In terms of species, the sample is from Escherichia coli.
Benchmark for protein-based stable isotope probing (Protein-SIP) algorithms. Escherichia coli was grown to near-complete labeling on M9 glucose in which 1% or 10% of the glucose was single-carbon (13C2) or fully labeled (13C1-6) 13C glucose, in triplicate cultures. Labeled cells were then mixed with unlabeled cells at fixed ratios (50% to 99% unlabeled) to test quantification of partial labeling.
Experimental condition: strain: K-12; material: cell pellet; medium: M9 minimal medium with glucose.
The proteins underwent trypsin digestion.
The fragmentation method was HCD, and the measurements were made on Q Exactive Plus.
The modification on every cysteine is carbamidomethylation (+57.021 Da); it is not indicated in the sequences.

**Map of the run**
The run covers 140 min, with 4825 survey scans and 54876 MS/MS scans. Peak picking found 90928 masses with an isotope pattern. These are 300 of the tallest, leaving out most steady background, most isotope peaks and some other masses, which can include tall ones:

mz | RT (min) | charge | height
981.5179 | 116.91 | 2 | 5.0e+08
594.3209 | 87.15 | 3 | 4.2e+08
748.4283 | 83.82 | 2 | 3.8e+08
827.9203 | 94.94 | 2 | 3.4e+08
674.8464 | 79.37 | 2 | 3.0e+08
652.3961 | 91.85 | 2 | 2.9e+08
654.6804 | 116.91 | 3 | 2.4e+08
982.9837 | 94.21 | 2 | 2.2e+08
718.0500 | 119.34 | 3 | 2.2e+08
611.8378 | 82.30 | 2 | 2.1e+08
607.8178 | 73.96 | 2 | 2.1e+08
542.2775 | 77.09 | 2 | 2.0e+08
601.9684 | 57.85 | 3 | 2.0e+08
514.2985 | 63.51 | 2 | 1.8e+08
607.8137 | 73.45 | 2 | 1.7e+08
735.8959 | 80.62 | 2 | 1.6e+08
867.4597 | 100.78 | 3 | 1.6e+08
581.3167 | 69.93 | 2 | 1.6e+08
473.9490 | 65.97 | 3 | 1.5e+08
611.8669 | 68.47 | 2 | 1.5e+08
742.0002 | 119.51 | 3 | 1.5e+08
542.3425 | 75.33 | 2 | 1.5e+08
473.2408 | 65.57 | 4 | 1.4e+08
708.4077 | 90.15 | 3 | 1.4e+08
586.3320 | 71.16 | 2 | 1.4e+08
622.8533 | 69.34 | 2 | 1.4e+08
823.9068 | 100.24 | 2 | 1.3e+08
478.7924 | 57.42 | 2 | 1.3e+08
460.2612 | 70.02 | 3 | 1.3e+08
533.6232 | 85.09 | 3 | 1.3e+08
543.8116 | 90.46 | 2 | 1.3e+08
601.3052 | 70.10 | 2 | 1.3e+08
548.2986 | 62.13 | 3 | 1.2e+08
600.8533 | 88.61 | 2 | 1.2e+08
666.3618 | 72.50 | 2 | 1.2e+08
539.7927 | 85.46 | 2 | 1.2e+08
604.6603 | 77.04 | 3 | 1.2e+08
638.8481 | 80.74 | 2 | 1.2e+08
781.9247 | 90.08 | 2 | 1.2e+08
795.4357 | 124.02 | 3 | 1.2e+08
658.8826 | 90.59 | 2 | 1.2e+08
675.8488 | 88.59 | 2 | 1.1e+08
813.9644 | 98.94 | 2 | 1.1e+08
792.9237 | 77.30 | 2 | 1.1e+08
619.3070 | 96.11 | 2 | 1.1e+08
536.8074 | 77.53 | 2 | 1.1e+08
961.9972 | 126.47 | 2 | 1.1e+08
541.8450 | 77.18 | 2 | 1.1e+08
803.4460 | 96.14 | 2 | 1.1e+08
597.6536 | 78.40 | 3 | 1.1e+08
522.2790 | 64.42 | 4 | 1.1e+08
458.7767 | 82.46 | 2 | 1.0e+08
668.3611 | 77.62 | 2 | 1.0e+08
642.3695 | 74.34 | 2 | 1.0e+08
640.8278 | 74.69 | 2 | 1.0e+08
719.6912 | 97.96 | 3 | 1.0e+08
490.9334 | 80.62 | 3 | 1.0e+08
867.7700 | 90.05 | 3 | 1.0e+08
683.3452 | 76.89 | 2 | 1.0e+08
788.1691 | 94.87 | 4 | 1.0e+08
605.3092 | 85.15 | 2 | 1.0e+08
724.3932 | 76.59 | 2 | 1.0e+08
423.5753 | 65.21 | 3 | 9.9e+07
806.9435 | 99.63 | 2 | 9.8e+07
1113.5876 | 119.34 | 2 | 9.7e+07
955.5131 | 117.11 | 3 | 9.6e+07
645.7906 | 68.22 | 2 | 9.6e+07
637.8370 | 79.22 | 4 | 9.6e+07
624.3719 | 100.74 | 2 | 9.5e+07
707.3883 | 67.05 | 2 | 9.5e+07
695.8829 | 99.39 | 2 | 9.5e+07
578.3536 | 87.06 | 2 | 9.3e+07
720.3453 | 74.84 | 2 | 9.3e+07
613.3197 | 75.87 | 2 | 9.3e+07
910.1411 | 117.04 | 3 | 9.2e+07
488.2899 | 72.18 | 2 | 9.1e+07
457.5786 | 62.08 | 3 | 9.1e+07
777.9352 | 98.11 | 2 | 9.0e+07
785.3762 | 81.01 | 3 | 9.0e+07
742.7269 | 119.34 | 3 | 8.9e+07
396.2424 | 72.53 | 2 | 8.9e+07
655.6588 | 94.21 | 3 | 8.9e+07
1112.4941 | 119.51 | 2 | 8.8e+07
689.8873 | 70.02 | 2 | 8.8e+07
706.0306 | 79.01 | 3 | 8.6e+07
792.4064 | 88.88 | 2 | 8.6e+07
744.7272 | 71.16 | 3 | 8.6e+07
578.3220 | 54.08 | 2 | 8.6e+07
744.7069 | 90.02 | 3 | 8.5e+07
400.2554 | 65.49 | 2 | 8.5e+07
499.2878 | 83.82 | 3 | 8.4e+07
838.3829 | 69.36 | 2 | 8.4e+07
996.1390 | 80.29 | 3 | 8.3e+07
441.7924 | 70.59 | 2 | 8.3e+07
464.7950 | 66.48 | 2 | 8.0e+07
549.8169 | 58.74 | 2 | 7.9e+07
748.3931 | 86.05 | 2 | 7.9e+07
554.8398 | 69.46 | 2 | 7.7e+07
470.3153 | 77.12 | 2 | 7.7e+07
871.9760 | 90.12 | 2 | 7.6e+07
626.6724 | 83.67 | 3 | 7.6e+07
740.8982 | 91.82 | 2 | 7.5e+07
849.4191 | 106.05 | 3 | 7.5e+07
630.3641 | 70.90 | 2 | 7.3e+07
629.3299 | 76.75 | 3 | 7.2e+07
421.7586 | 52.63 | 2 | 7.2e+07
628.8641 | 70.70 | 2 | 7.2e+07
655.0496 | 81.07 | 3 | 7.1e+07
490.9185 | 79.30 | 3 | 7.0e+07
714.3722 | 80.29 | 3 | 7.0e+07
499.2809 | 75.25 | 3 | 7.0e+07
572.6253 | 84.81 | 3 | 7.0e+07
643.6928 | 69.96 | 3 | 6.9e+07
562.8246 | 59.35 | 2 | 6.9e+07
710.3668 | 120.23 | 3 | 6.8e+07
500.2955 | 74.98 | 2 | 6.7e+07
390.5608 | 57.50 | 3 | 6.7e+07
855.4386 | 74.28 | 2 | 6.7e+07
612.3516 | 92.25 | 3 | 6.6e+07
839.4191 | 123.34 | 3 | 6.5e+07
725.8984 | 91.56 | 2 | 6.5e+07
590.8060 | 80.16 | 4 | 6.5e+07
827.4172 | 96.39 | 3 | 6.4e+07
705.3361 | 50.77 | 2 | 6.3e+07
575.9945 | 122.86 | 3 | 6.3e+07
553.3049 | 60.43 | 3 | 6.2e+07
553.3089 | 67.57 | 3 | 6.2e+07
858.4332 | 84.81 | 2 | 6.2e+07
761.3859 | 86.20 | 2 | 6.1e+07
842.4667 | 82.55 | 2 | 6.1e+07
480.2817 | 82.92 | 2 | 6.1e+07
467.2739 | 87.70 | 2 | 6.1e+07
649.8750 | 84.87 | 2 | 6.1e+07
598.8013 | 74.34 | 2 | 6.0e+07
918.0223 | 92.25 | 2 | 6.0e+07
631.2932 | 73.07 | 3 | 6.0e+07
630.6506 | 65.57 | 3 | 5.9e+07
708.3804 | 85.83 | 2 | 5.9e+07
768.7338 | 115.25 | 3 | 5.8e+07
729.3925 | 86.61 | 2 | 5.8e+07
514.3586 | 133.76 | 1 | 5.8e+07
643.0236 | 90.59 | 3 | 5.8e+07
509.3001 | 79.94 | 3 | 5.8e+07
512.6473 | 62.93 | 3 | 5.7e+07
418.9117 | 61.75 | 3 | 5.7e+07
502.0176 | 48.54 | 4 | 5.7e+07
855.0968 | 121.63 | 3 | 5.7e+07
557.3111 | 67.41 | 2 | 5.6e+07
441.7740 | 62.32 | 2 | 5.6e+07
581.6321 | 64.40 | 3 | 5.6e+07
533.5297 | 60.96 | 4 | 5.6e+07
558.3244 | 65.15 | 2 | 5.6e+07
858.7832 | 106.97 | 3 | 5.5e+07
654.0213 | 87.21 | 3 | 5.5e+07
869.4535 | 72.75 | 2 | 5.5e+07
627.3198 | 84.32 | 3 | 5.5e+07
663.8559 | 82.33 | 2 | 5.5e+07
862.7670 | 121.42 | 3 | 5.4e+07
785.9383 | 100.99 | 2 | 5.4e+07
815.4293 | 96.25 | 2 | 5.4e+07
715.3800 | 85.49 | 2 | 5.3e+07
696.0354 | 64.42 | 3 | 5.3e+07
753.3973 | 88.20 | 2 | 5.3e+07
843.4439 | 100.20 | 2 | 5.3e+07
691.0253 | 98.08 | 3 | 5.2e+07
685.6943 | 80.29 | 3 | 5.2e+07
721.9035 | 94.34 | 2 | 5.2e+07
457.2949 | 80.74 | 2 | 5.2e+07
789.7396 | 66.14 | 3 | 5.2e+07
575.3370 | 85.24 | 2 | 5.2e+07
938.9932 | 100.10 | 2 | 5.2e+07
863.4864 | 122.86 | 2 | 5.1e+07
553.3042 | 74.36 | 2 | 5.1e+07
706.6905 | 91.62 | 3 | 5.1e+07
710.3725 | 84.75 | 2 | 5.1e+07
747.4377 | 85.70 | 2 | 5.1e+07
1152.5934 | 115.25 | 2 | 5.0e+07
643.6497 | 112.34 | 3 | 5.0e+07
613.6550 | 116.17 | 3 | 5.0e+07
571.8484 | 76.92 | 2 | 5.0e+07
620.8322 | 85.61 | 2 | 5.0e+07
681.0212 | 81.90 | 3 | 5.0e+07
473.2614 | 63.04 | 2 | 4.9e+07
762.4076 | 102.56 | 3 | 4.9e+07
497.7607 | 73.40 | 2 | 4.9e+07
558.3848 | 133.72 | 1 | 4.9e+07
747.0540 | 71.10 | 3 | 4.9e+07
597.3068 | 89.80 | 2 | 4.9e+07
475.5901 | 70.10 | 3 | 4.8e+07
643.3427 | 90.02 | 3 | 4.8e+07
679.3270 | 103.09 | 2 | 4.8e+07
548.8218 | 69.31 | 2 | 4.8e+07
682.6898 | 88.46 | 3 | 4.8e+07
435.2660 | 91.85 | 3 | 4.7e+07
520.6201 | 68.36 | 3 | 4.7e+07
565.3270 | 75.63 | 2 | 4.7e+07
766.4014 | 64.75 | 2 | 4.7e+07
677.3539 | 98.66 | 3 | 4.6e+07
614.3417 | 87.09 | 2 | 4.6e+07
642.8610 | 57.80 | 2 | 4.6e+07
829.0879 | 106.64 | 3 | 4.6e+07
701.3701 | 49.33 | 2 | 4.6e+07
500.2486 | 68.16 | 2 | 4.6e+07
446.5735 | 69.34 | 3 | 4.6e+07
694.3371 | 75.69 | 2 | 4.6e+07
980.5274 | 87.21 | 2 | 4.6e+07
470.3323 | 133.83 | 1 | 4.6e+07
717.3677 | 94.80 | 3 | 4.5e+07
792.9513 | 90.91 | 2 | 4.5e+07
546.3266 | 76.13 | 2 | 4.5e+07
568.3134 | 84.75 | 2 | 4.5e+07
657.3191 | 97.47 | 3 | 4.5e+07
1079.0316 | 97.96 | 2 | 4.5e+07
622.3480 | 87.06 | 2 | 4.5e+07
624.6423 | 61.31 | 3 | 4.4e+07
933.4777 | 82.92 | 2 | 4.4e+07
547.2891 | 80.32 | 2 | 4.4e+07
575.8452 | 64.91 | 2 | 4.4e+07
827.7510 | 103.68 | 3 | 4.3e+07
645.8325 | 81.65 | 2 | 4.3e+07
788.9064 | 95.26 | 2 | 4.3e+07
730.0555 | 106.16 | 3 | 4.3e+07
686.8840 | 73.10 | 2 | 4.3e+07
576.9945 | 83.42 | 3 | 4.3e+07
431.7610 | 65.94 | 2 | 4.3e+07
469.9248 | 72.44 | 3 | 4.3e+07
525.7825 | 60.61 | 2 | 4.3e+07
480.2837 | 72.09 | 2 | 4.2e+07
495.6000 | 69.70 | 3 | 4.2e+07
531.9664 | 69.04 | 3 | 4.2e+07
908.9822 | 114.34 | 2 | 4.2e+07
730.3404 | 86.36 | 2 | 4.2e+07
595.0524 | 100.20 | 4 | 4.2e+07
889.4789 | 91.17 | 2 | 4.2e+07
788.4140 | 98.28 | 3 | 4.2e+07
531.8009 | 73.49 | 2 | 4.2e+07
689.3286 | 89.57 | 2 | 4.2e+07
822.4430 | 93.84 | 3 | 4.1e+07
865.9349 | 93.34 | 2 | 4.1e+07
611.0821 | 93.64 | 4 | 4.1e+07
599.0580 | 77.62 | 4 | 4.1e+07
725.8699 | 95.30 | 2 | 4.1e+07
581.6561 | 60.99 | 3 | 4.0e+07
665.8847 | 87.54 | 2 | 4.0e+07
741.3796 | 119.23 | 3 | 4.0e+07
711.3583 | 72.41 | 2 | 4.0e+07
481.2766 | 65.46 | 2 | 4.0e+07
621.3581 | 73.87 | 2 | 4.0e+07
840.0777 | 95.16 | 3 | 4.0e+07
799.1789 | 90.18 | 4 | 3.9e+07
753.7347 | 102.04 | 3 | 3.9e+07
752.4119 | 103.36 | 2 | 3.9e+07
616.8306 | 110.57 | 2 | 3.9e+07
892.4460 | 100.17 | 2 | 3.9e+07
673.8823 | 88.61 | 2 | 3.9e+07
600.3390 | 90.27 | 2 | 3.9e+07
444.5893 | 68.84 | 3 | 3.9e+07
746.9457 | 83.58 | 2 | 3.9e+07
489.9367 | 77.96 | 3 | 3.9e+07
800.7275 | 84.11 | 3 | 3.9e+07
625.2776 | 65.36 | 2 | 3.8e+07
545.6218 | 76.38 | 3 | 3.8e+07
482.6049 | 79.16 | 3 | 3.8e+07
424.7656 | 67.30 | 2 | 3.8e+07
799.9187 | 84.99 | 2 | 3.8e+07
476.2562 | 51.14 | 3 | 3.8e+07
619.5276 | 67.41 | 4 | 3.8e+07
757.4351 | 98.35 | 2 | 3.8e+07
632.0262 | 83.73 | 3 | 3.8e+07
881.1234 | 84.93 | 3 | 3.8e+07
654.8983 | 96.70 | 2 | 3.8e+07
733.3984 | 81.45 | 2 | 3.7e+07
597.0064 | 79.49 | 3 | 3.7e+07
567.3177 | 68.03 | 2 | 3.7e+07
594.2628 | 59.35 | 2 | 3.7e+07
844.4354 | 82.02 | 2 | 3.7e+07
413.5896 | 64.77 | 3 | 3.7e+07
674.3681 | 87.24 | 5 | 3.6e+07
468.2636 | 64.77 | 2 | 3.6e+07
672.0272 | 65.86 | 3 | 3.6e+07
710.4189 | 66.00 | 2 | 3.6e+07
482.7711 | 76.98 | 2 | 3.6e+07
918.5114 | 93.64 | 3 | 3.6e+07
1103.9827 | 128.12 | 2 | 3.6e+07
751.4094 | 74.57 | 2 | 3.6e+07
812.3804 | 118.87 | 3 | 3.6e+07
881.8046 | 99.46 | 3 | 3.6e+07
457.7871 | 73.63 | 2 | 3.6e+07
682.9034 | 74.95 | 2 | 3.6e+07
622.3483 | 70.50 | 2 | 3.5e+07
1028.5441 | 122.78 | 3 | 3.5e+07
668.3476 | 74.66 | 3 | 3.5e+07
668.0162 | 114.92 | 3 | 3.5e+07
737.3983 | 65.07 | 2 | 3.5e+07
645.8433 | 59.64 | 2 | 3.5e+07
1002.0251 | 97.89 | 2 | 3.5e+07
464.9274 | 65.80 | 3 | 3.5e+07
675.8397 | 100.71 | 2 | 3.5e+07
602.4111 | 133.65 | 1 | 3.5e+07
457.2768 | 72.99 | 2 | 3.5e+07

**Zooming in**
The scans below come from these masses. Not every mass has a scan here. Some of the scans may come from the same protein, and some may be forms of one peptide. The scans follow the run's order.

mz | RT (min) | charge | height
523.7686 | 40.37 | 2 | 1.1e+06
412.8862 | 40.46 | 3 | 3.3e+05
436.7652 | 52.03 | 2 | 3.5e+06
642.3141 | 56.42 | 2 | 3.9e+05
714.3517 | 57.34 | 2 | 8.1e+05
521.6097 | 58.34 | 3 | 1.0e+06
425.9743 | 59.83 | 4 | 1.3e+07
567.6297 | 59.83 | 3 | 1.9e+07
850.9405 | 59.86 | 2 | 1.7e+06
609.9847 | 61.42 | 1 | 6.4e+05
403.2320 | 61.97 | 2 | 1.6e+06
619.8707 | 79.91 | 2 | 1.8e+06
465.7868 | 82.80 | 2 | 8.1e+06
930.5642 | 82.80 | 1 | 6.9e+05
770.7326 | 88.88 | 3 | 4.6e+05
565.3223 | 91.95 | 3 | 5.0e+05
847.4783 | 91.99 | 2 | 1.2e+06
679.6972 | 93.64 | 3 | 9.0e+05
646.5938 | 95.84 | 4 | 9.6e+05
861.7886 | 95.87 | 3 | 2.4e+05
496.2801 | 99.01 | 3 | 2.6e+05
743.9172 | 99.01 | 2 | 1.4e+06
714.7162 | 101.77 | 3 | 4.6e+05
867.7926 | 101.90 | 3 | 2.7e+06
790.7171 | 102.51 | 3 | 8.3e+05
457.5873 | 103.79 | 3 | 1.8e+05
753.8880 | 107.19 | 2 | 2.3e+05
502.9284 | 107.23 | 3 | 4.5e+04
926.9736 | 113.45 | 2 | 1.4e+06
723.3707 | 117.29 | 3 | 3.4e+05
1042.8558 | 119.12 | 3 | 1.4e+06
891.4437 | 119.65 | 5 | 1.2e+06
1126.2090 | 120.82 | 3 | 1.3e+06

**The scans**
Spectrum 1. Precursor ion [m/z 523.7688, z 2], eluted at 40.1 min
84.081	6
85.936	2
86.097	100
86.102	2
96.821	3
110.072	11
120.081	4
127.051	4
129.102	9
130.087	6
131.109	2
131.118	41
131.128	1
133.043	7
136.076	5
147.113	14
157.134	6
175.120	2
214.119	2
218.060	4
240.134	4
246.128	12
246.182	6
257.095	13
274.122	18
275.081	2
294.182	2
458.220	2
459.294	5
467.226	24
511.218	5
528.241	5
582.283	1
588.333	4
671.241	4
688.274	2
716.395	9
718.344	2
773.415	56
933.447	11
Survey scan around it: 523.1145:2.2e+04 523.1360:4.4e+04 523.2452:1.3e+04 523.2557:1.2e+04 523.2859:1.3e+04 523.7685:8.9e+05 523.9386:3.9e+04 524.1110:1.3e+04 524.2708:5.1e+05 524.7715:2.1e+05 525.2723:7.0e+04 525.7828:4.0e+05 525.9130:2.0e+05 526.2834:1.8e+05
Rank 1: ICGGAENVVK 99%
From: Prophage lipoprotein Bor homolog (borD, P77330)
Marked peaks: 147.113: y1, 246.182: y2, 459.294: y4, 588.333: y5, 716.395: y7, 773.415: y8, 933.447: y9, 467.226: y9^2+, 274.122: b2, 129.102: y1-H2O, 130.087: y1-NH3, 458.220: y9-H2O^2+, 246.128: a2, 214.119: internal NV, 218.060: internal CG, 275.081: internal CGG, 84.081: Imm-K-NH3, 86.097: Imm-L/I, 133.043: Imm-C(cam)

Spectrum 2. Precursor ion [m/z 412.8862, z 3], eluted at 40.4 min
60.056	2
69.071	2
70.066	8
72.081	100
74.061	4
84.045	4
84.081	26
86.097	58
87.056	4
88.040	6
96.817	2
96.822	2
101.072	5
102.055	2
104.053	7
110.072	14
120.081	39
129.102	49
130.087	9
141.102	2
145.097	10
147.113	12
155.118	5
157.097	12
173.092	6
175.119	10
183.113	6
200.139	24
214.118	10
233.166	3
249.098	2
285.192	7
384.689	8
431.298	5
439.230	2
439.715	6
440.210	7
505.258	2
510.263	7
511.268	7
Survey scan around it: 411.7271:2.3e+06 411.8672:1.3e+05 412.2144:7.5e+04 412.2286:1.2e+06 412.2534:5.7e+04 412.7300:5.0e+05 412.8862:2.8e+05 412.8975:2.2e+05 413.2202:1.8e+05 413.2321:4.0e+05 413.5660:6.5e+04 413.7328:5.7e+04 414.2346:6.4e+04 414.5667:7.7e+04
Rank 1: unidentified

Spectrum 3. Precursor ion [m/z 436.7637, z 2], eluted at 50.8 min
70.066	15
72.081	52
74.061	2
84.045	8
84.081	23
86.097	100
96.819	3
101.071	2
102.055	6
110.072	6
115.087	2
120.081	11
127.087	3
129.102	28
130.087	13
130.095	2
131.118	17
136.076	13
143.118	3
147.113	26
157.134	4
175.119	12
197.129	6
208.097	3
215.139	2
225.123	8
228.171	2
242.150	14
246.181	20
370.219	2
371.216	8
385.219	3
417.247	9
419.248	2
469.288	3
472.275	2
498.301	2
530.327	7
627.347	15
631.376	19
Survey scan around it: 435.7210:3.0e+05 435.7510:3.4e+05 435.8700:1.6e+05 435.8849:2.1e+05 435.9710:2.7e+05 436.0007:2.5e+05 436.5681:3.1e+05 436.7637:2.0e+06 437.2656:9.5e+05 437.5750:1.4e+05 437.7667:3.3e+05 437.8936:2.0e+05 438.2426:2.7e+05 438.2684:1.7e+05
Rank 1: LQTIIER 70%; RVEIEVK 5%
From: UPF0304 protein YfbU (yfbU, Q8XCV1), if the peptide is right
Marked peaks under the best match: 175.119: y1, 417.247: y3, 530.327: y4, 631.376: y5, 242.150: b2, 371.216: y6-H2O^2+, 225.123: b2-NH3, 74.061: Imm-T, 84.045: Imm-E-H2O, 86.097: Imm-L/I, 101.071: Imm-Q, 102.055: Imm-E

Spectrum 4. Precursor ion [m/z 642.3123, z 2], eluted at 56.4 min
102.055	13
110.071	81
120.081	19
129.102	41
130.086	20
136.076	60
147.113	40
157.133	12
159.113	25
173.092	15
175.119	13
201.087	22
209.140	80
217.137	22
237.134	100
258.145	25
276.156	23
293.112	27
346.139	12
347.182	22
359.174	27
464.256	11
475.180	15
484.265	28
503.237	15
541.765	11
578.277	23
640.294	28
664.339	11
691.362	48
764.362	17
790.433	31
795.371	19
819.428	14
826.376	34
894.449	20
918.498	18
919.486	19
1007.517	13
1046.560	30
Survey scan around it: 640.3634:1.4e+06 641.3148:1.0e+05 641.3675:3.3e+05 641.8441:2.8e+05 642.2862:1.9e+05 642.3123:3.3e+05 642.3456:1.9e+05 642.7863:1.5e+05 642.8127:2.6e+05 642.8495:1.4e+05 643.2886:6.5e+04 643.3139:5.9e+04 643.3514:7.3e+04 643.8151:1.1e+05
Rank 1: EAYEVLTDSQK at M+1 90%; MLNVWHACPR 5%
Marked peaks under the best match: 147.113: y1, 578.277: y5, 691.362: y6, 790.433: y7, 541.765: y9^2+, 201.087: b2, 129.102: y1-H2O, 130.086: y1-NH3, 258.145: y2-NH3, 346.139: b3-H2O, 475.180: b4-H2O, 102.055: a1, 173.092: a2, 136.076: Imm-Y
Probably co-isolated: HVQVAEMVIEK (2+), giving 237.134: b2, 276.156: y2, 664.339: b6, 819.428: y7, 894.449: b8, 918.498: y8, 1046.560: y9

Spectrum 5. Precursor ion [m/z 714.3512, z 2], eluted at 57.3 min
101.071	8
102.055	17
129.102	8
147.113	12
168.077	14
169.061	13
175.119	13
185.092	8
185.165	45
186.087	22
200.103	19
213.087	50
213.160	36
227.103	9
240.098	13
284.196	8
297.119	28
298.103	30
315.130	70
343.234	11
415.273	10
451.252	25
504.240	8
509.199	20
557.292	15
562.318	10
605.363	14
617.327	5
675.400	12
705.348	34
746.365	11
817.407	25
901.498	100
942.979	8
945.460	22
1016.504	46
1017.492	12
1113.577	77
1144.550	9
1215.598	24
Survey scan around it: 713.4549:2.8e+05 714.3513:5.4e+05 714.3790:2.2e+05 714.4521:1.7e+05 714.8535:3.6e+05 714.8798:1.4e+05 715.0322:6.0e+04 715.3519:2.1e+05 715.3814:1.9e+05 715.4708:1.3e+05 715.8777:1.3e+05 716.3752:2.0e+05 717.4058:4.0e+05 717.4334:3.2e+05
Rank 1: QGEPDPELNTSLK 99%
From: Probable transcriptional regulatory protein YeeN (yeeN, P0A8A2)
Marked peaks: 147.113: y1, 562.318: y5, 675.400: y6, 901.498: y8, 451.252: y8^2+, 1113.577: y10, 557.292: y10^2+, 186.087: b2, 315.130: b3, 129.102: y1-H2O, 168.077: b2-H2O, 169.061: b2-NH3, 297.119: b3-H2O, 298.103: b3-NH3, 509.199: b5-H2O, 101.071: a1, 705.348: prec-H2O^2+, 185.092: internal PD-CO, 213.087: internal PD, 227.103: internal EP, 102.055: Imm-E
Probably co-isolated: IVAQAQAEIEAER (2+), giving 175.119: y1, 213.160: b2, 284.196: b3, 504.240: y4, 617.327: y5, 746.365: y6, 817.407: y7, 945.460: y8, 1016.504: y9, 1144.550: y10, 1215.598: y11

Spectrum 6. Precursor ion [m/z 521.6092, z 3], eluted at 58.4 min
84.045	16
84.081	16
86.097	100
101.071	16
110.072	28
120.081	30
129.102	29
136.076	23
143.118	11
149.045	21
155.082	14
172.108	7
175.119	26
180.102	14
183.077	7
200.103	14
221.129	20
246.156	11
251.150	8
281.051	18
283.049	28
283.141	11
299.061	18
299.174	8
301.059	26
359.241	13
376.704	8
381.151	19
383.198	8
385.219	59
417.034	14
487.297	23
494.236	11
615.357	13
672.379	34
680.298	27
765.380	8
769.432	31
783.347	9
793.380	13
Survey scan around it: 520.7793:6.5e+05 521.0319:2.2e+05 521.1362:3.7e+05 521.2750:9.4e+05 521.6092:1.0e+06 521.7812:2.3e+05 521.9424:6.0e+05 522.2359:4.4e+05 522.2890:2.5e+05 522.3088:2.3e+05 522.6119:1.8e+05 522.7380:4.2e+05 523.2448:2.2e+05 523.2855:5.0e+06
Rank 1: DQHLEGLPGQQIAR at M+1 90%
Marked peaks: 175.119: y1, 246.156: y2, 359.241: y3, 487.297: y4, 615.357: y5, 672.379: y6, 769.432: y7, 385.219: y7^2+, 381.151: b3, 494.236: b4, 680.298: b6, 793.380: b7, 376.704: y7-NH3^2+, 155.082: internal PG, 251.150: internal HL, 283.141: internal PGQ, 84.045: Imm-E-H2O, 86.097: Imm-L/I, 101.071: Imm-Q, 110.072: Imm-H

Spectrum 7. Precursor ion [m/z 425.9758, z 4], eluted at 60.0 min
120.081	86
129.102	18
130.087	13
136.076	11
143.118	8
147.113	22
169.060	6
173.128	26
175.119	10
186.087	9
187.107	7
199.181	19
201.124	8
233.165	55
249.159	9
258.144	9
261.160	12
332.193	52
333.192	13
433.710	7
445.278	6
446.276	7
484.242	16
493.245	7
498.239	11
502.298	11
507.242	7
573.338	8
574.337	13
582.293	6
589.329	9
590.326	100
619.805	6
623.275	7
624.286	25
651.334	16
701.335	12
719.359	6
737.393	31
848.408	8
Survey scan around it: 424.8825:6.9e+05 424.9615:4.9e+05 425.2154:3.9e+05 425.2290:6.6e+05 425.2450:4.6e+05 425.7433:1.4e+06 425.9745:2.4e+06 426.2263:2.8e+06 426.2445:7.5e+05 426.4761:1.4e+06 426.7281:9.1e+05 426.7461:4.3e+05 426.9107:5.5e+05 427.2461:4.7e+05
Rank 1: ETITHHFFVSGIGQK 99%
From: Prophage lipoprotein Bor homolog (borD, P77330)
Marked peaks: 147.113: y1, 332.193: y3, 445.278: y4, 502.298: y5, 589.329: y6, 582.293: b5, 719.359: b6, 433.710: b7^2+, 507.242: b8^2+, 129.102: y1-H2O, 130.087: y1-NH3, 258.144: y2-NH3, 701.335: b6-H2O, 848.408: b7-H2O, 498.239: b8-H2O^2+, 619.805: b11-H2O^2+, 120.081: Imm-F

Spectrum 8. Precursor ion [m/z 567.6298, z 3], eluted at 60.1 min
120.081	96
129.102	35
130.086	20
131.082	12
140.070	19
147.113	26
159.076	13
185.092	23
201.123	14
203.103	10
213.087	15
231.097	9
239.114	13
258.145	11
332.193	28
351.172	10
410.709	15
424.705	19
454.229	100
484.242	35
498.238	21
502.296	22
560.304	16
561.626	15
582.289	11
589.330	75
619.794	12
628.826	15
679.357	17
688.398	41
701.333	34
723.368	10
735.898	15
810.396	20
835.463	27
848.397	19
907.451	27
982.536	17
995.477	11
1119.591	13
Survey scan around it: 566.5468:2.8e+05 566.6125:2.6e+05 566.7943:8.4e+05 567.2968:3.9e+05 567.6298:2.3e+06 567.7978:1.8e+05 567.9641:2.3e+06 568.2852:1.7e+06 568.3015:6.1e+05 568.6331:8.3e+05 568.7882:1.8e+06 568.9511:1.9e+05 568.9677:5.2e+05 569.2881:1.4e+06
The same neutral mass as scan 7, in a different charge state and at about the same time. Shared peaks include that scan's b5, y1, y3, y5 and y6.
Rank 1: ETITHHFFVSGIGQK 99%
From: Prophage lipoprotein Bor homolog (borD, P77330)
Marked peaks: 147.113: y1, 332.193: y3, 502.296: y5, 589.330: y6, 688.398: y7, 835.463: y8, 982.536: y9, 1119.591: y10, 560.304: y10^2+, 628.826: y11^2+, 679.357: y12^2+, 735.898: y13^2+, 231.097: b2, 582.289: b5, 129.102: y1-H2O, 130.086: y1-NH3, 258.145: y2-NH3, 213.087: b2-H2O, 701.333: b6-H2O, 351.172: b6-H2O^2+, 848.397: b7-H2O, 424.705: b7-H2O^2+, 995.477: b8-H2O, 498.238: b8-H2O^2+, 619.794: b11-H2O^2+, 203.103: a2, 561.626: prec-H2O^3+, 239.114: internal TH, 120.081: Imm-F

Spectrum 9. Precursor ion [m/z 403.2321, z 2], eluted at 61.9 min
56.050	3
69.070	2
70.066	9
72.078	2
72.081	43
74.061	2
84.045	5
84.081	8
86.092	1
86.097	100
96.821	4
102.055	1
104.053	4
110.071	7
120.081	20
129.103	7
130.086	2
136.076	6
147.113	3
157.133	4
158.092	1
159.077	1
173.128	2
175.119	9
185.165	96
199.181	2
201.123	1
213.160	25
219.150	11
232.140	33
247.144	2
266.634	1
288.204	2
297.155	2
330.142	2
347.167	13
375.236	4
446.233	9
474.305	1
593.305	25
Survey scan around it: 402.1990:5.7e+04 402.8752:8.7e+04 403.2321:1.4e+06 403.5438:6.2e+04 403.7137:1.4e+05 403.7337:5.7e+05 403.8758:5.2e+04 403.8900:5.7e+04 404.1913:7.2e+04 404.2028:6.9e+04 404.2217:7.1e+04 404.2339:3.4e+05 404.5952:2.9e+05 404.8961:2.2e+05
Rank 1: LVFVDGR 99%
From: Iron-sulfur cluster assembly protein SufD (sufD, P77689)
Marked peaks: 175.119: y1, 232.140: y2, 347.167: y3, 446.233: y4, 593.305: y5, 297.155: y5^2+, 213.160: b2, 158.092: y1-NH3, 330.142: y3-NH3, 185.165: a2, 219.150: internal VF-CO, 247.144: internal VF, 72.081: Imm-V, 86.097: Imm-L/I, 120.081: Imm-F

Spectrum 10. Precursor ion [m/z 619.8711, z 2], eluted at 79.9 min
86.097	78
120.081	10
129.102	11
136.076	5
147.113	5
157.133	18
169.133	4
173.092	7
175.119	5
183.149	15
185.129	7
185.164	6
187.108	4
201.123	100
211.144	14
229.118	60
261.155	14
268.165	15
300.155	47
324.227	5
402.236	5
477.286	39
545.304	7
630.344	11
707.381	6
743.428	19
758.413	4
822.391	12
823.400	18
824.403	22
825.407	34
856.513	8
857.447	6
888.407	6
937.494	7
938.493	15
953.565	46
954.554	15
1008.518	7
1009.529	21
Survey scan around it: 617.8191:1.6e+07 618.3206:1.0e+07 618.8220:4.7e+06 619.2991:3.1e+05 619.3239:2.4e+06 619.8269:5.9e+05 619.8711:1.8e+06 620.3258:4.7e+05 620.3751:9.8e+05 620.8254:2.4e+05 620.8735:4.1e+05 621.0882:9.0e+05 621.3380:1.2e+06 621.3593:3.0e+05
Rank 1: ATIPLLVETGPK 99%
From: Flavohemoprotein (hmp, Q7ABK6)
Marked peaks: 147.113: y1, 402.236: y4, 630.344: y6, 743.428: y7, 856.513: y8, 953.565: y9, 477.286: y9^2+, 173.092: b2, 129.102: y1-H2O, 268.165: b3-H2O, 324.227: internal IPL, 86.097: Imm-L/I

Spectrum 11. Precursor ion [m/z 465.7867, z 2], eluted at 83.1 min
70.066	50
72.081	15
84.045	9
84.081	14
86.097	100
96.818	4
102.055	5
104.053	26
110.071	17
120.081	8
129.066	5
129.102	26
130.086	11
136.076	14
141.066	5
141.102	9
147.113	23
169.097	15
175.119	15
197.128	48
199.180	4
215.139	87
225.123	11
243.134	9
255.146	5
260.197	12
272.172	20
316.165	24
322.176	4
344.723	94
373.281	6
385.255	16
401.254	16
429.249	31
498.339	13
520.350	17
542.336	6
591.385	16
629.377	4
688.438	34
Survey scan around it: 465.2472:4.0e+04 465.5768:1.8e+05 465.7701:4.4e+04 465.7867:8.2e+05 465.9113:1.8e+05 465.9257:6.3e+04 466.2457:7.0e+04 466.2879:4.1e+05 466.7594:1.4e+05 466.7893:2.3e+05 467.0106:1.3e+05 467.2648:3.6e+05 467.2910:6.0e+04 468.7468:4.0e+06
Rank 1: ELPAFIIK 99%
From: UDP-galactopyranose mutase (glf, P37747)
Marked peaks: 147.113: y1, 260.197: y2, 373.281: y3, 520.350: y4, 591.385: y5, 688.438: y6, 344.723: y6^2+, 243.134: b2, 129.102: y1-H2O, 130.086: y1-NH3, 225.123: b2-H2O, 322.176: b3-H2O, 102.055: a1, 215.139: a2, 141.102: internal PA-CO, 169.097: internal PA, 316.165: internal PAF, 429.249: internal LPAF, 542.336: internal PAFII, 70.066: Imm-P, 84.045: Imm-E-H2O, 84.081: Imm-K-NH3, 86.097: Imm-L/I, 120.081: Imm-F

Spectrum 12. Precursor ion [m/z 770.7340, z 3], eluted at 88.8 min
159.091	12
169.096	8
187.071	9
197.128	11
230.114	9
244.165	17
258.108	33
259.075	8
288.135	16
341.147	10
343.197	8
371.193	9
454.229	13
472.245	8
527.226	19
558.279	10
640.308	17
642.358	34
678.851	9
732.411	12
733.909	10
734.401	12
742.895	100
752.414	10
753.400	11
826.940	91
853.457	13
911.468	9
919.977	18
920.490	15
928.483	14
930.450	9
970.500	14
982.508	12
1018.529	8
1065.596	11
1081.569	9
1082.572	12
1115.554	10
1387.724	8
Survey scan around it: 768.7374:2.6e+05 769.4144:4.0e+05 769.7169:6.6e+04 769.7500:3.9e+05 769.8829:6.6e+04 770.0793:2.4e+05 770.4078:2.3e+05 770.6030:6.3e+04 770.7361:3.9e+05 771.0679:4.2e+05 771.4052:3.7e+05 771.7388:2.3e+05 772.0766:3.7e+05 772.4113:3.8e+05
Rank 1: DRESGGTGLGLAIVETAIQQHR at M+2 60%
From: Sensor protein CpxA (cpxA, P0AE84), if the peptide is right
Marked peaks: 752.414: y6, 853.457: y7, 982.508: y8, 1081.569: y9, 527.226: b5-H2O, 1082.572: y9 13C

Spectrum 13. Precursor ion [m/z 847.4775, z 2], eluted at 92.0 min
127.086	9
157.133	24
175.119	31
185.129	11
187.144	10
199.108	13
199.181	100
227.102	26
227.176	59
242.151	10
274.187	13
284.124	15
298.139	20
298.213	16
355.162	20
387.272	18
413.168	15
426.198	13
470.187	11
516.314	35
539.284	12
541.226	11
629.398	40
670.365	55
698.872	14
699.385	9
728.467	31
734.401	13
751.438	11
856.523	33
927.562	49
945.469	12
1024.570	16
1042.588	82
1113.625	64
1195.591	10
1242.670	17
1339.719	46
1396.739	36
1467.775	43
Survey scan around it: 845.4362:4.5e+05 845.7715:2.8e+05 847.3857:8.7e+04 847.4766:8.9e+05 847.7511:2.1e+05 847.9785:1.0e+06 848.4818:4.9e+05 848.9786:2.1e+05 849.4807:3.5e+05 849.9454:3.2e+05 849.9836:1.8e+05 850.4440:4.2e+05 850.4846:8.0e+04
Rank 1: LIAGPEADAQVIELVR 99%
From: Glutathione transport system permease protein GsiC (gsiC, Q8X6V7)
Marked peaks: 175.119: y1, 274.187: y2, 387.272: y3, 516.314: y4, 629.398: y5, 728.467: y6, 856.523: y7, 927.562: y8, 1042.588: y9, 1113.625: y10, 1242.670: y11, 1339.719: y12, 670.365: y12^2+, 1396.739: y13, 698.872: y13^2+, 1467.775: y14, 734.401: y14^2+, 227.176: b2, 298.213: b3, 1024.570: y9-H2O, 199.181: a2, 157.133: internal IA-CO, 185.129: internal IA, 199.108: internal PE-CO, 227.102: internal PE, 242.151: internal IAG, 284.124: internal GPE, 298.139: internal PEA, 355.162: internal AGPE, 413.168: internal PEAD

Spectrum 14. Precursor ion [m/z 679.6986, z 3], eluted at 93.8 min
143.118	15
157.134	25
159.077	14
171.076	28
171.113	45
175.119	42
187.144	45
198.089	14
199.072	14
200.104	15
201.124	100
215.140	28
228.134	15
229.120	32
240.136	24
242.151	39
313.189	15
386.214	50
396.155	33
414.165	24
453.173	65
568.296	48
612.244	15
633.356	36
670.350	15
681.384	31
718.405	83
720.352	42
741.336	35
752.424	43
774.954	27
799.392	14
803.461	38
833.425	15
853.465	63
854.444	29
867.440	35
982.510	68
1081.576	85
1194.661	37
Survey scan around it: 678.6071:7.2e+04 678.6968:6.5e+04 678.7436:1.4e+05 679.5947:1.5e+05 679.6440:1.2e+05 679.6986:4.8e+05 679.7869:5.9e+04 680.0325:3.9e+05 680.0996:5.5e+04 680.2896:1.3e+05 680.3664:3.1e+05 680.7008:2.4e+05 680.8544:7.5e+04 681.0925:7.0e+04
Rank 1: ESGGTGLGLAIVETAIQQHR 99%
From: Sensor protein CpxA (cpxA, P0AE84)
Marked peaks: 175.119: y1, 568.296: y4, 681.384: y5, 752.424: y6, 853.465: y7, 982.510: y8, 1081.576: y9, 1194.661: y10, 633.356: y11^2+, 718.405: y13^2+, 774.954: y14^2+, 803.461: y15^2+, 199.072: b2-H2O, 414.165: b5-H2O, 143.118: internal GL-CO, 159.077: internal GT, 171.113: internal GL, 201.124: internal VE-CO, 228.134: internal GLG, 229.120: internal VE, 242.151: internal IQ, 313.189: internal AIQ

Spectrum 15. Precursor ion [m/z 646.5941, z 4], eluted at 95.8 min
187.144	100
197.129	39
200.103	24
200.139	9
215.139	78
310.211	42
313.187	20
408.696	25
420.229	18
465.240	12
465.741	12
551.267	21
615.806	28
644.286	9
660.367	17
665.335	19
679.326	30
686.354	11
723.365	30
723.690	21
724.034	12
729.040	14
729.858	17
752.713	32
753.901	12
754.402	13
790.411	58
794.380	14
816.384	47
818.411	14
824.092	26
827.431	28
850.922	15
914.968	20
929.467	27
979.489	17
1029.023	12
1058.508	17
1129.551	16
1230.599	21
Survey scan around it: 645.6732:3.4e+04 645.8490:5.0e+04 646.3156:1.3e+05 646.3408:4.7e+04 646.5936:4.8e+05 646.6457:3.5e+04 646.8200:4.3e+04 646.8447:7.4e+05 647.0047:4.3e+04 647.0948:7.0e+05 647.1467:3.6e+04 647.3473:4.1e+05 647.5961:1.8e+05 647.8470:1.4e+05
Rank 1: LTLAQVEKLEEVTAELHQMCLK 99%
From: Putative acid--amine ligase YgiC (ygiC, P0ADT7)
Marked peaks: 420.229: y3, 551.267: y4, 679.326: y5, 816.384: y6, 408.696: y6^2+, 929.467: y7, 465.240: y7^2+, 1058.508: y8, 1129.551: y9, 1230.599: y10, 615.806: y10^2+, 665.335: y11^2+, 729.858: y12^2+, 794.380: y13^2+, 850.922: y14^2+, 914.968: y15^2+, 979.489: y16^2+, 1029.023: y17^2+, 686.354: y17^3+, 729.040: y18^3+, 752.713: y19^3+, 790.411: y20^3+, 824.092: y21^3+, 215.139: b2, 197.129: b2-H2O, 310.211: b3-H2O, 187.144: a2, 200.103: internal AQ, 313.187: internal LAQ, 465.741: y7^2+ 13C

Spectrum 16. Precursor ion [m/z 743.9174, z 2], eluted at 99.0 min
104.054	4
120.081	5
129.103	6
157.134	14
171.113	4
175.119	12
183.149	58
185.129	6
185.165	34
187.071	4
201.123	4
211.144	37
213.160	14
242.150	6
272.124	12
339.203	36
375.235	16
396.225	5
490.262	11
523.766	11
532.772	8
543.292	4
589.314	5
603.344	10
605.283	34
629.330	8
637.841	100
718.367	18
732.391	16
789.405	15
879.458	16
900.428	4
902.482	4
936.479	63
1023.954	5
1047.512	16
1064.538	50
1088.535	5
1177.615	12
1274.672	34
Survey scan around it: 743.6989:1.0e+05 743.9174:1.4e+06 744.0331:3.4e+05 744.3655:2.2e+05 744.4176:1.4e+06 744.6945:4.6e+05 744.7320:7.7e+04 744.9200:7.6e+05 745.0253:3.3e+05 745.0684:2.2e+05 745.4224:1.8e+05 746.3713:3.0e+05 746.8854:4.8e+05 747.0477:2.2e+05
Rank 1: LVPLQGFELDSLR 99%
From: Mlc titration factor A (mtfA, Q8X8V8)
Marked peaks: 175.119: y1, 375.235: y3, 490.262: y4, 603.344: y5, 732.391: y6, 879.458: y7, 936.479: y8, 1064.538: y9, 532.772: y9^2+, 1177.615: y10, 589.314: y10^2+, 1274.672: y11, 637.841: y11^2+, 213.160: b2, 1047.512: y9-NH3, 523.766: y9-H2O^2+, 629.330: y11-NH3^2+, 185.165: a2, 183.149: internal PL-CO, 201.123: internal SL, 211.144: internal PL, 242.150: internal LQ, 339.203: internal PLQ, 396.225: internal PLQG, 543.292: internal PLQGF, 120.081: Imm-F

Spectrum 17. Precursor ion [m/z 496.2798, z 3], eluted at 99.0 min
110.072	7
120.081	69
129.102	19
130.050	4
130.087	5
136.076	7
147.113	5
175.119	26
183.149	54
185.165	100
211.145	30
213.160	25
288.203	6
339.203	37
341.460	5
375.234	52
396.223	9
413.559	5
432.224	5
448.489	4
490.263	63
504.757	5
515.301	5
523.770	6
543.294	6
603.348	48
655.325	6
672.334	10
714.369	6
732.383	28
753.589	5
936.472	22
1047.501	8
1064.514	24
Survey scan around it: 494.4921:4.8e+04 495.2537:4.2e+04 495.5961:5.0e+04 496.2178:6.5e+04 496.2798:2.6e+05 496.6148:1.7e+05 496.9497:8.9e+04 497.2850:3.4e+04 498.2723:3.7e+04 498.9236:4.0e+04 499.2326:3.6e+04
The same neutral mass as scan 16, at another charge and at about the same time. Shared peaks include that scan's b2, y1, y3, y4, y5, y6 and y8.
Rank 1: LVPLQGFELDSLR 99%
From: Mlc titration factor A (mtfA, Q8X8V8)
Marked peaks: 175.119: y1, 288.203: y2, 375.234: y3, 490.263: y4, 603.348: y5, 732.383: y6, 936.472: y8, 213.160: b2, 1047.501: y9-NH3, 523.770: y9-H2O^2+, 185.165: a2, 183.149: internal PL-CO, 211.145: internal PL, 339.203: internal PLQ, 396.223: internal PLQG, 543.294: internal PLQGF, 672.334: internal PLQGFE, 120.081: Imm-F

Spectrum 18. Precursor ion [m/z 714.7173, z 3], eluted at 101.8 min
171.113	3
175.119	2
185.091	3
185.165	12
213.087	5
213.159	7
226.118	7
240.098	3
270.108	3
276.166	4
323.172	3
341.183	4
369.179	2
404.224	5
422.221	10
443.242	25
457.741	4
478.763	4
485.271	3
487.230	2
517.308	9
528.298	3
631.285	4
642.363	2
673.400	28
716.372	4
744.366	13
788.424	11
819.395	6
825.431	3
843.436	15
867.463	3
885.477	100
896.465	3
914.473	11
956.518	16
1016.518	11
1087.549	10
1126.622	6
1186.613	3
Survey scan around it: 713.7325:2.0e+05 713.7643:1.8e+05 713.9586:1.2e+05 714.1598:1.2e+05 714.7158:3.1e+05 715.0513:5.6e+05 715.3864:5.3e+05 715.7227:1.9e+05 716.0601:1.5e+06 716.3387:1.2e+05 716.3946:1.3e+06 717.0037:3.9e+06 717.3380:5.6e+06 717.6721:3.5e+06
Rank 1: VLPQGFGSGLVAMPDGVLQTR 99%
From: UPF0098 protein YbhB (ybhB, P12994)
Marked peaks: 175.119: y1, 276.166: y2, 404.224: y3, 517.308: y4, 673.400: y6, 788.424: y7, 885.477: y8, 443.242: y8^2+, 1016.518: y9, 1087.549: y10, 1186.613: y11, 213.159: b2, 642.363: b6, 843.436: b9, 956.518: b10, 1126.622: b12, 867.463: y8-H2O, 825.431: b9-H2O, 185.165: a2, 171.113: internal GL, 185.091: internal PD-CO, 213.087: internal PD, 226.118: internal PQ, 270.108: internal PDG, 369.179: internal PDGV, 487.230: internal PQGFG

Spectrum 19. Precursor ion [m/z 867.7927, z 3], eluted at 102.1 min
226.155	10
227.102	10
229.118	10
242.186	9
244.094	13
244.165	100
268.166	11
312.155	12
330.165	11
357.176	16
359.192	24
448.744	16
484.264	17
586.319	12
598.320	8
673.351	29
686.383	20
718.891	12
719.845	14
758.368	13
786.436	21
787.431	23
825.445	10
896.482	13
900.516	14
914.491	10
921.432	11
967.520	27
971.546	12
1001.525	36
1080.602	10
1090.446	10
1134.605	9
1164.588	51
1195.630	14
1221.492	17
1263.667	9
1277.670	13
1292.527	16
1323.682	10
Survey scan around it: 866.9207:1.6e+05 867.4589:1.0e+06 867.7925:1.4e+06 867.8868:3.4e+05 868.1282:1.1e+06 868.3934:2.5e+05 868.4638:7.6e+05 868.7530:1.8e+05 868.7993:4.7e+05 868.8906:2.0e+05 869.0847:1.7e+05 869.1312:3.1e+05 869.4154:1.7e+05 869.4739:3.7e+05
Rank 1: not identified

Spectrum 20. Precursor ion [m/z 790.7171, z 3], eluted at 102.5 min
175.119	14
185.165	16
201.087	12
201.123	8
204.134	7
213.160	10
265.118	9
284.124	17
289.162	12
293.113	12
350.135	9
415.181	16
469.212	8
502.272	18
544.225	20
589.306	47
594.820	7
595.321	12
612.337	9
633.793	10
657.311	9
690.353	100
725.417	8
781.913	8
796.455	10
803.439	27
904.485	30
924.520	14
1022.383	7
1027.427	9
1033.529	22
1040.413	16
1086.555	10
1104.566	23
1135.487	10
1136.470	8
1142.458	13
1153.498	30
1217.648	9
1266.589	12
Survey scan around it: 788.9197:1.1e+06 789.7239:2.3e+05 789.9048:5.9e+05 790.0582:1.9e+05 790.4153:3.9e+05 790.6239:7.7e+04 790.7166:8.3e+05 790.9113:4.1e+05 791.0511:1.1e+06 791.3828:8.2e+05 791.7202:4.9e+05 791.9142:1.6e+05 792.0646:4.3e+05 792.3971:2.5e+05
Rank 1: YEGFGPNGSMIIAETLTSNVNR 99%
From: Probable transcriptional regulatory protein YeeN (yeeN, P0A8A2)
Marked peaks: 175.119: y1, 289.162: y2, 502.272: y4, 589.306: y5, 690.353: y6, 803.439: y7, 904.485: y8, 1033.529: y9, 1104.566: y10, 1217.648: y11, 293.113: b2, 350.135: b3, 1040.413: b10, 1153.498: b11, 1266.589: b12, 1086.555: y10-H2O, 1135.487: b11-H2O, 1136.470: b11-NH3, 265.118: a2, 201.087: internal AE

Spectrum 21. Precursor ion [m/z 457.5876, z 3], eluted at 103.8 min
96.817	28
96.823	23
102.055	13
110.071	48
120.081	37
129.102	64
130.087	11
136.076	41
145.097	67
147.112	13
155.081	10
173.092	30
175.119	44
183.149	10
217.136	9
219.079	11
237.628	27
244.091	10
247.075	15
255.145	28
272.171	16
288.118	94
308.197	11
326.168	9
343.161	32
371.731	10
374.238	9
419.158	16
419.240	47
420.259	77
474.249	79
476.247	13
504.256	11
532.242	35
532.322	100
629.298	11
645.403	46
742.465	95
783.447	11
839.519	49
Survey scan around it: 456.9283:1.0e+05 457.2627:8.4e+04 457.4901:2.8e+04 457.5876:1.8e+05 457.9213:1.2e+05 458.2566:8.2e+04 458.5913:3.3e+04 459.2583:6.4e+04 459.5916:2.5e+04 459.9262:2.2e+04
Rank 1: TADMIPPLLFPR 99%
From: Protein FdhE (fdhE, P13024)
Marked peaks: 175.119: y1, 272.171: y2, 419.240: y3, 532.322: y4, 645.403: y5, 742.465: y6, 371.731: y6^2+, 839.519: y7, 420.259: y7^2+, 173.092: b2, 288.118: b3, 419.158: b4, 532.242: b5, 629.298: b6, 255.145: y2-NH3, 155.081: b2-H2O, 145.097: a2, 219.079: internal DM-CO, 247.075: internal DM, 308.197: internal IPP, 120.081: Imm-F

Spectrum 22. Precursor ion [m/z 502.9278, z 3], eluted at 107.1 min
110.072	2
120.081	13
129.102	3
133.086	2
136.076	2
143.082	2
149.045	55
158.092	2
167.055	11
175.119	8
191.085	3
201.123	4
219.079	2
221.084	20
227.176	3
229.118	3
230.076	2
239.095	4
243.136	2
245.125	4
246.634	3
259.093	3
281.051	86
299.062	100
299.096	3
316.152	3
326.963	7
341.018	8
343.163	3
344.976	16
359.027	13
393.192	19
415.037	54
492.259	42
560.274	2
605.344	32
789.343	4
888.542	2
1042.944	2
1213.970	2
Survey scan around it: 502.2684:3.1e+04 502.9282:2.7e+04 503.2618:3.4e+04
Rank 1: LDSMINDLLVMSR 99%
From: Sensor protein CpxA (cpxA, P0AE84)
Marked peaks: 175.119: y1, 393.192: y3, 492.259: y4, 246.634: y4^2+, 605.344: y5, 229.118: b2, 316.152: b3, 560.274: b5, 789.343: b7, 158.092: y1-NH3, 245.125: y2-NH3, 201.123: a2, 343.163: internal IND

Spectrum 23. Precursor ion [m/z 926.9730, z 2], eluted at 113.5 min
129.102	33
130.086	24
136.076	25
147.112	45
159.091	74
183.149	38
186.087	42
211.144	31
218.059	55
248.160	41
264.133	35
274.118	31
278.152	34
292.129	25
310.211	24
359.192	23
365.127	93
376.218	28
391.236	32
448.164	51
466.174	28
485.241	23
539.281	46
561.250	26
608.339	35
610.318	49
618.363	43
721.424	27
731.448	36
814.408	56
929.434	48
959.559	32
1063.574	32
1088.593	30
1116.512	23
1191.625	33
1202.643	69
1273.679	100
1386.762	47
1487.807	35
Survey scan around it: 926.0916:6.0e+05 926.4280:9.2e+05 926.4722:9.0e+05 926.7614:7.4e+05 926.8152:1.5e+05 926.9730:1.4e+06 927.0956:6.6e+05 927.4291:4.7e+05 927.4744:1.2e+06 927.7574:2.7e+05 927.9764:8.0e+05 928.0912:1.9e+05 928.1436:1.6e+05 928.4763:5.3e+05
Rank 1: GQFTDLQDQVISNLFK 90%
From: Putative acid--amine ligase YgiC (ygiC, P0ADT7)
Marked peaks: 147.112: y1, 608.339: y5, 721.424: y6, 1063.574: y9, 1191.625: y10, 186.087: b2, 129.102: y1-H2O, 130.086: y1-NH3
Probably co-isolated: CGFTLANEEVINLLMK (2+), giving 218.059: b2, 278.152: y2, 365.127: b3, 391.236: y3, 466.174: b4, 618.363: y5, 731.448: y6, 959.559: y8, 1088.593: y9, 1202.643: y10, 1273.679: y11, 1386.762: y12, 1487.807: y13

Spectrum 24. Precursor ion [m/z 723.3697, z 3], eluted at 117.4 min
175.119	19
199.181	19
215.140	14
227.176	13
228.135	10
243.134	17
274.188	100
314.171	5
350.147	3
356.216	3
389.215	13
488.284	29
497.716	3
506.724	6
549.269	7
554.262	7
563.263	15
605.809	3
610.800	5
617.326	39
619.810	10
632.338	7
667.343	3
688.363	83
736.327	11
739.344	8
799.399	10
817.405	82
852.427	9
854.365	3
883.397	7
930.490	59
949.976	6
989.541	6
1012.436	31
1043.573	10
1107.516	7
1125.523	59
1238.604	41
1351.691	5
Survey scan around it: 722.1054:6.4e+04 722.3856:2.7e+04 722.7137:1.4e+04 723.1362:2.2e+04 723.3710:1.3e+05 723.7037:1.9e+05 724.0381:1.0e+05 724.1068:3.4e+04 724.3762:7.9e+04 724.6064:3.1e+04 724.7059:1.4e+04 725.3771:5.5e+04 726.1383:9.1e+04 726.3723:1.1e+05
Rank 1: GTDPDHIFEILLEAEVDVR 99%
From: Probable transcriptional regulatory protein YeeN (yeeN, P0A8A2)
Marked peaks: 175.119: y1, 274.188: y2, 389.215: y3, 488.284: y4, 617.326: y5, 688.363: y6, 817.405: y7, 930.490: y8, 1043.573: y9, 632.338: y16^3+, 736.327: b7, 883.397: b8, 1012.436: b9, 506.724: b9^2+, 1125.523: b10, 563.263: b10^2+, 1238.604: b11, 619.810: b11^2+, 1351.691: b12, 799.399: y7-H2O, 497.716: b9-H2O^2+, 1107.516: b10-H2O, 554.262: b10-H2O^2+, 610.800: b11-H2O^2+, 667.343: b12-H2O^2+, 199.181: internal IL-CO, 215.140: internal EI-CO, 227.176: internal IL, 243.134: internal EI, 314.171: internal LEA, 350.147: internal PDH, 356.216: internal EIL, 739.344: internal PDHIFE

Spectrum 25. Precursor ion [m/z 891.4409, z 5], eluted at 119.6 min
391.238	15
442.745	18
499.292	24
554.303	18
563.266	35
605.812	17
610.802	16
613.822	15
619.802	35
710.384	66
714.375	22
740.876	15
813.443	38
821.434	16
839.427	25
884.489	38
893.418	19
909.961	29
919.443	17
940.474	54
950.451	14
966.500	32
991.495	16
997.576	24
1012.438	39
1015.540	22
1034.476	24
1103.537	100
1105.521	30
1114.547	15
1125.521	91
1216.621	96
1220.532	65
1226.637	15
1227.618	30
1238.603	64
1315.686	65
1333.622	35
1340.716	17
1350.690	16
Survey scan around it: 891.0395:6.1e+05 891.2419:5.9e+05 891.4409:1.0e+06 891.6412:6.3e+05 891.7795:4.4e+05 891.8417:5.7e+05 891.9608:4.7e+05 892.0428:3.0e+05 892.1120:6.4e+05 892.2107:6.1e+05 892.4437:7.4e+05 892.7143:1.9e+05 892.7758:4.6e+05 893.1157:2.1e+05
Rank 1: GTDPDHIFEILLEAEVDVRDVTEEEGNIVIYTEPTDLHK at M+2 80%; GTDPDHIFEILLEAEVDVRDVTEEEGN(+0.98)IVIYTEPTDLHK at M+1 10%
From: Probable transcriptional regulatory protein YeeN (yeeN, P0A8A2)
Marked peaks under the best match: 710.384: y6, 839.427: y7, 940.474: y8, 1103.537: y9, 1216.621: y10, 1315.686: y11, 1012.438: b9, 1125.521: b10, 563.266: b10^2+, 1238.603: b11, 619.802: b11^2+, 740.876: b13^2+, 610.802: b11-H2O^2+

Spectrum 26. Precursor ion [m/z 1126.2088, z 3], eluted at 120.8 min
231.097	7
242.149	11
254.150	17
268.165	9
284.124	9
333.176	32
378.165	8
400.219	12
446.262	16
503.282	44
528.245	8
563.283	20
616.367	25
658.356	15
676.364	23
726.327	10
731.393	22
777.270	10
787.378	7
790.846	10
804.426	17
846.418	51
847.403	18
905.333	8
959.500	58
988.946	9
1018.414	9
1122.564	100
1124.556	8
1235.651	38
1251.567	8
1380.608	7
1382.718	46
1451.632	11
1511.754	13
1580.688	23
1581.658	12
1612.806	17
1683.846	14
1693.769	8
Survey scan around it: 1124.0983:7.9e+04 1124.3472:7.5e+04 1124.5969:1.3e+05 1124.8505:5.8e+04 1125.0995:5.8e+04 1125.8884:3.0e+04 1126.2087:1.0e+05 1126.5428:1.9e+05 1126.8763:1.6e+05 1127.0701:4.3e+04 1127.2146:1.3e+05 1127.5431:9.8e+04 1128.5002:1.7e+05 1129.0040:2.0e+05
Rank 1: GTIQYLQDCATEAEIATEFLYIDDIGLGEK 99%
From: Putative acid--amine ligase YgiC (ygiC, P0ADT7)
Marked peaks: 333.176: y3, 446.262: y4, 503.282: y5, 616.367: y6, 731.393: y7, 846.418: y8, 959.500: y9, 1122.564: y10, 1235.651: y11, 1382.718: y12, 1511.754: y13, 1612.806: y14, 1683.846: y15, 400.219: b4, 563.283: b5, 676.364: b6, 804.426: b7, 1251.567: b11, 1380.608: b12, 1580.688: b14, 1693.769: b15, 254.150: b3-H2O, 658.356: b6-H2O, 231.097: internal TE, 242.149: internal IQ, 378.165: internal TEF

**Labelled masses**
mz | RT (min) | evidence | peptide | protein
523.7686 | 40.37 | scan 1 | ICGGAENVVK | borD
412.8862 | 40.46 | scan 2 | unassigned | -
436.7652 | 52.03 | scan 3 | LQTIIER (uncertain) | yfbU, if the peptide is right
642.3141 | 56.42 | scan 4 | EAYEVLTDSQK at M+1 | -
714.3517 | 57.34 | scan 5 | QGEPDPELNTSLK | yeeN
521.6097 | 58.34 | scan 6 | DQHLEGLPGQQIAR at M+1 | -
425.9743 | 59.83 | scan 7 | ETITHHFFVSGIGQK | borD
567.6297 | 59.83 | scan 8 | ETITHHFFVSGIGQK | borD
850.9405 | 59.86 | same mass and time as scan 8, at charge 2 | ETITHHFFVSGIGQK | borD
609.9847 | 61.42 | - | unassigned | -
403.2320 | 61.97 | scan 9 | LVFVDGR | sufD
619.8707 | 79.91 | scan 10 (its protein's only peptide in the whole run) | ATIPLLVETGPK | hmp (rests on one peptide)
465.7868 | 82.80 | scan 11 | ELPAFIIK | glf
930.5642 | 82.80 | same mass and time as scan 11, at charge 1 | ELPAFIIK | glf
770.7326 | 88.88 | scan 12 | DRESGGTGLGLAIVETAIQQHR at M+2 (uncertain) | cpxA, if the peptide is right
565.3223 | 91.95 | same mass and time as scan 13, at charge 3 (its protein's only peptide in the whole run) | LIAGPEADAQVIELVR | gsiC (rests on one peptide)
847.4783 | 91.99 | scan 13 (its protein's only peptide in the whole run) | LIAGPEADAQVIELVR | gsiC (rests on one peptide)
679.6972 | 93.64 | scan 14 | ESGGTGLGLAIVETAIQQHR | cpxA
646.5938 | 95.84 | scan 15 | LTLAQVEKLEEVTAELHQMCLK | ygiC
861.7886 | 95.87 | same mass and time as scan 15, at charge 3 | LTLAQVEKLEEVTAELHQMCLK | ygiC
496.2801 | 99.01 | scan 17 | LVPLQGFELDSLR | mtfA
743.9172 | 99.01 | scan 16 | LVPLQGFELDSLR | mtfA
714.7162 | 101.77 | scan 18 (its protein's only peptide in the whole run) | VLPQGFGSGLVAMPDGVLQTR | ybhB (rests on one peptide)
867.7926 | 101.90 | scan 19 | unassigned | -
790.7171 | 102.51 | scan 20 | YEGFGPNGSMIIAETLTSNVNR | yeeN
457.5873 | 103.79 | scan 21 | TADMIPPLLFPR | fdhE
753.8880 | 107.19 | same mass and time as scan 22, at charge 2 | LDSMINDLLVMSR | cpxA
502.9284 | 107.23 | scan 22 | LDSMINDLLVMSR | cpxA
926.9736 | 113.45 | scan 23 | GQFTDLQDQVISNLFK | ygiC
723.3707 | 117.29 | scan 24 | GTDPDHIFEILLEAEVDVR | yeeN
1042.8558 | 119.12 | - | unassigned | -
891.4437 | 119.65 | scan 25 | GTDPDHIFEILLEAEVDVRDVTEEEGNIVIYTEPTDLHK at M+2 (uncertain) | yeeN
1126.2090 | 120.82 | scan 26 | GTIQYLQDCATEAEIATEFLYIDDIGLGEK | ygiC

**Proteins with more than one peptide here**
- Scans 1, 7 and 8: 2 peptides of Prophage lipoprotein Bor homolog (borD, P77330). These scans cover residues 35-49 and 57-66 of its 97 residues.
- Scans 5, 20, 24 and 25: 4 peptides of Probable transcriptional regulatory protein YeeN (yeeN, P0A8A2). These scans cover residues 36-48, 84-105 and 141-179 of its 238 residues.
- Scans 14 and 22: 2 peptides of Sensor protein CpxA (cpxA, P0AE84). These scans cover residues 284-296 and 413-432 of its 457 residues. Scan 12 may belong here too.
- Scans 15, 23 and 26: 3 peptides of Putative acid--amine ligase YgiC (ygiC, P0ADT7). These scans cover residues 40-61 and 187-232 of its 386 residues.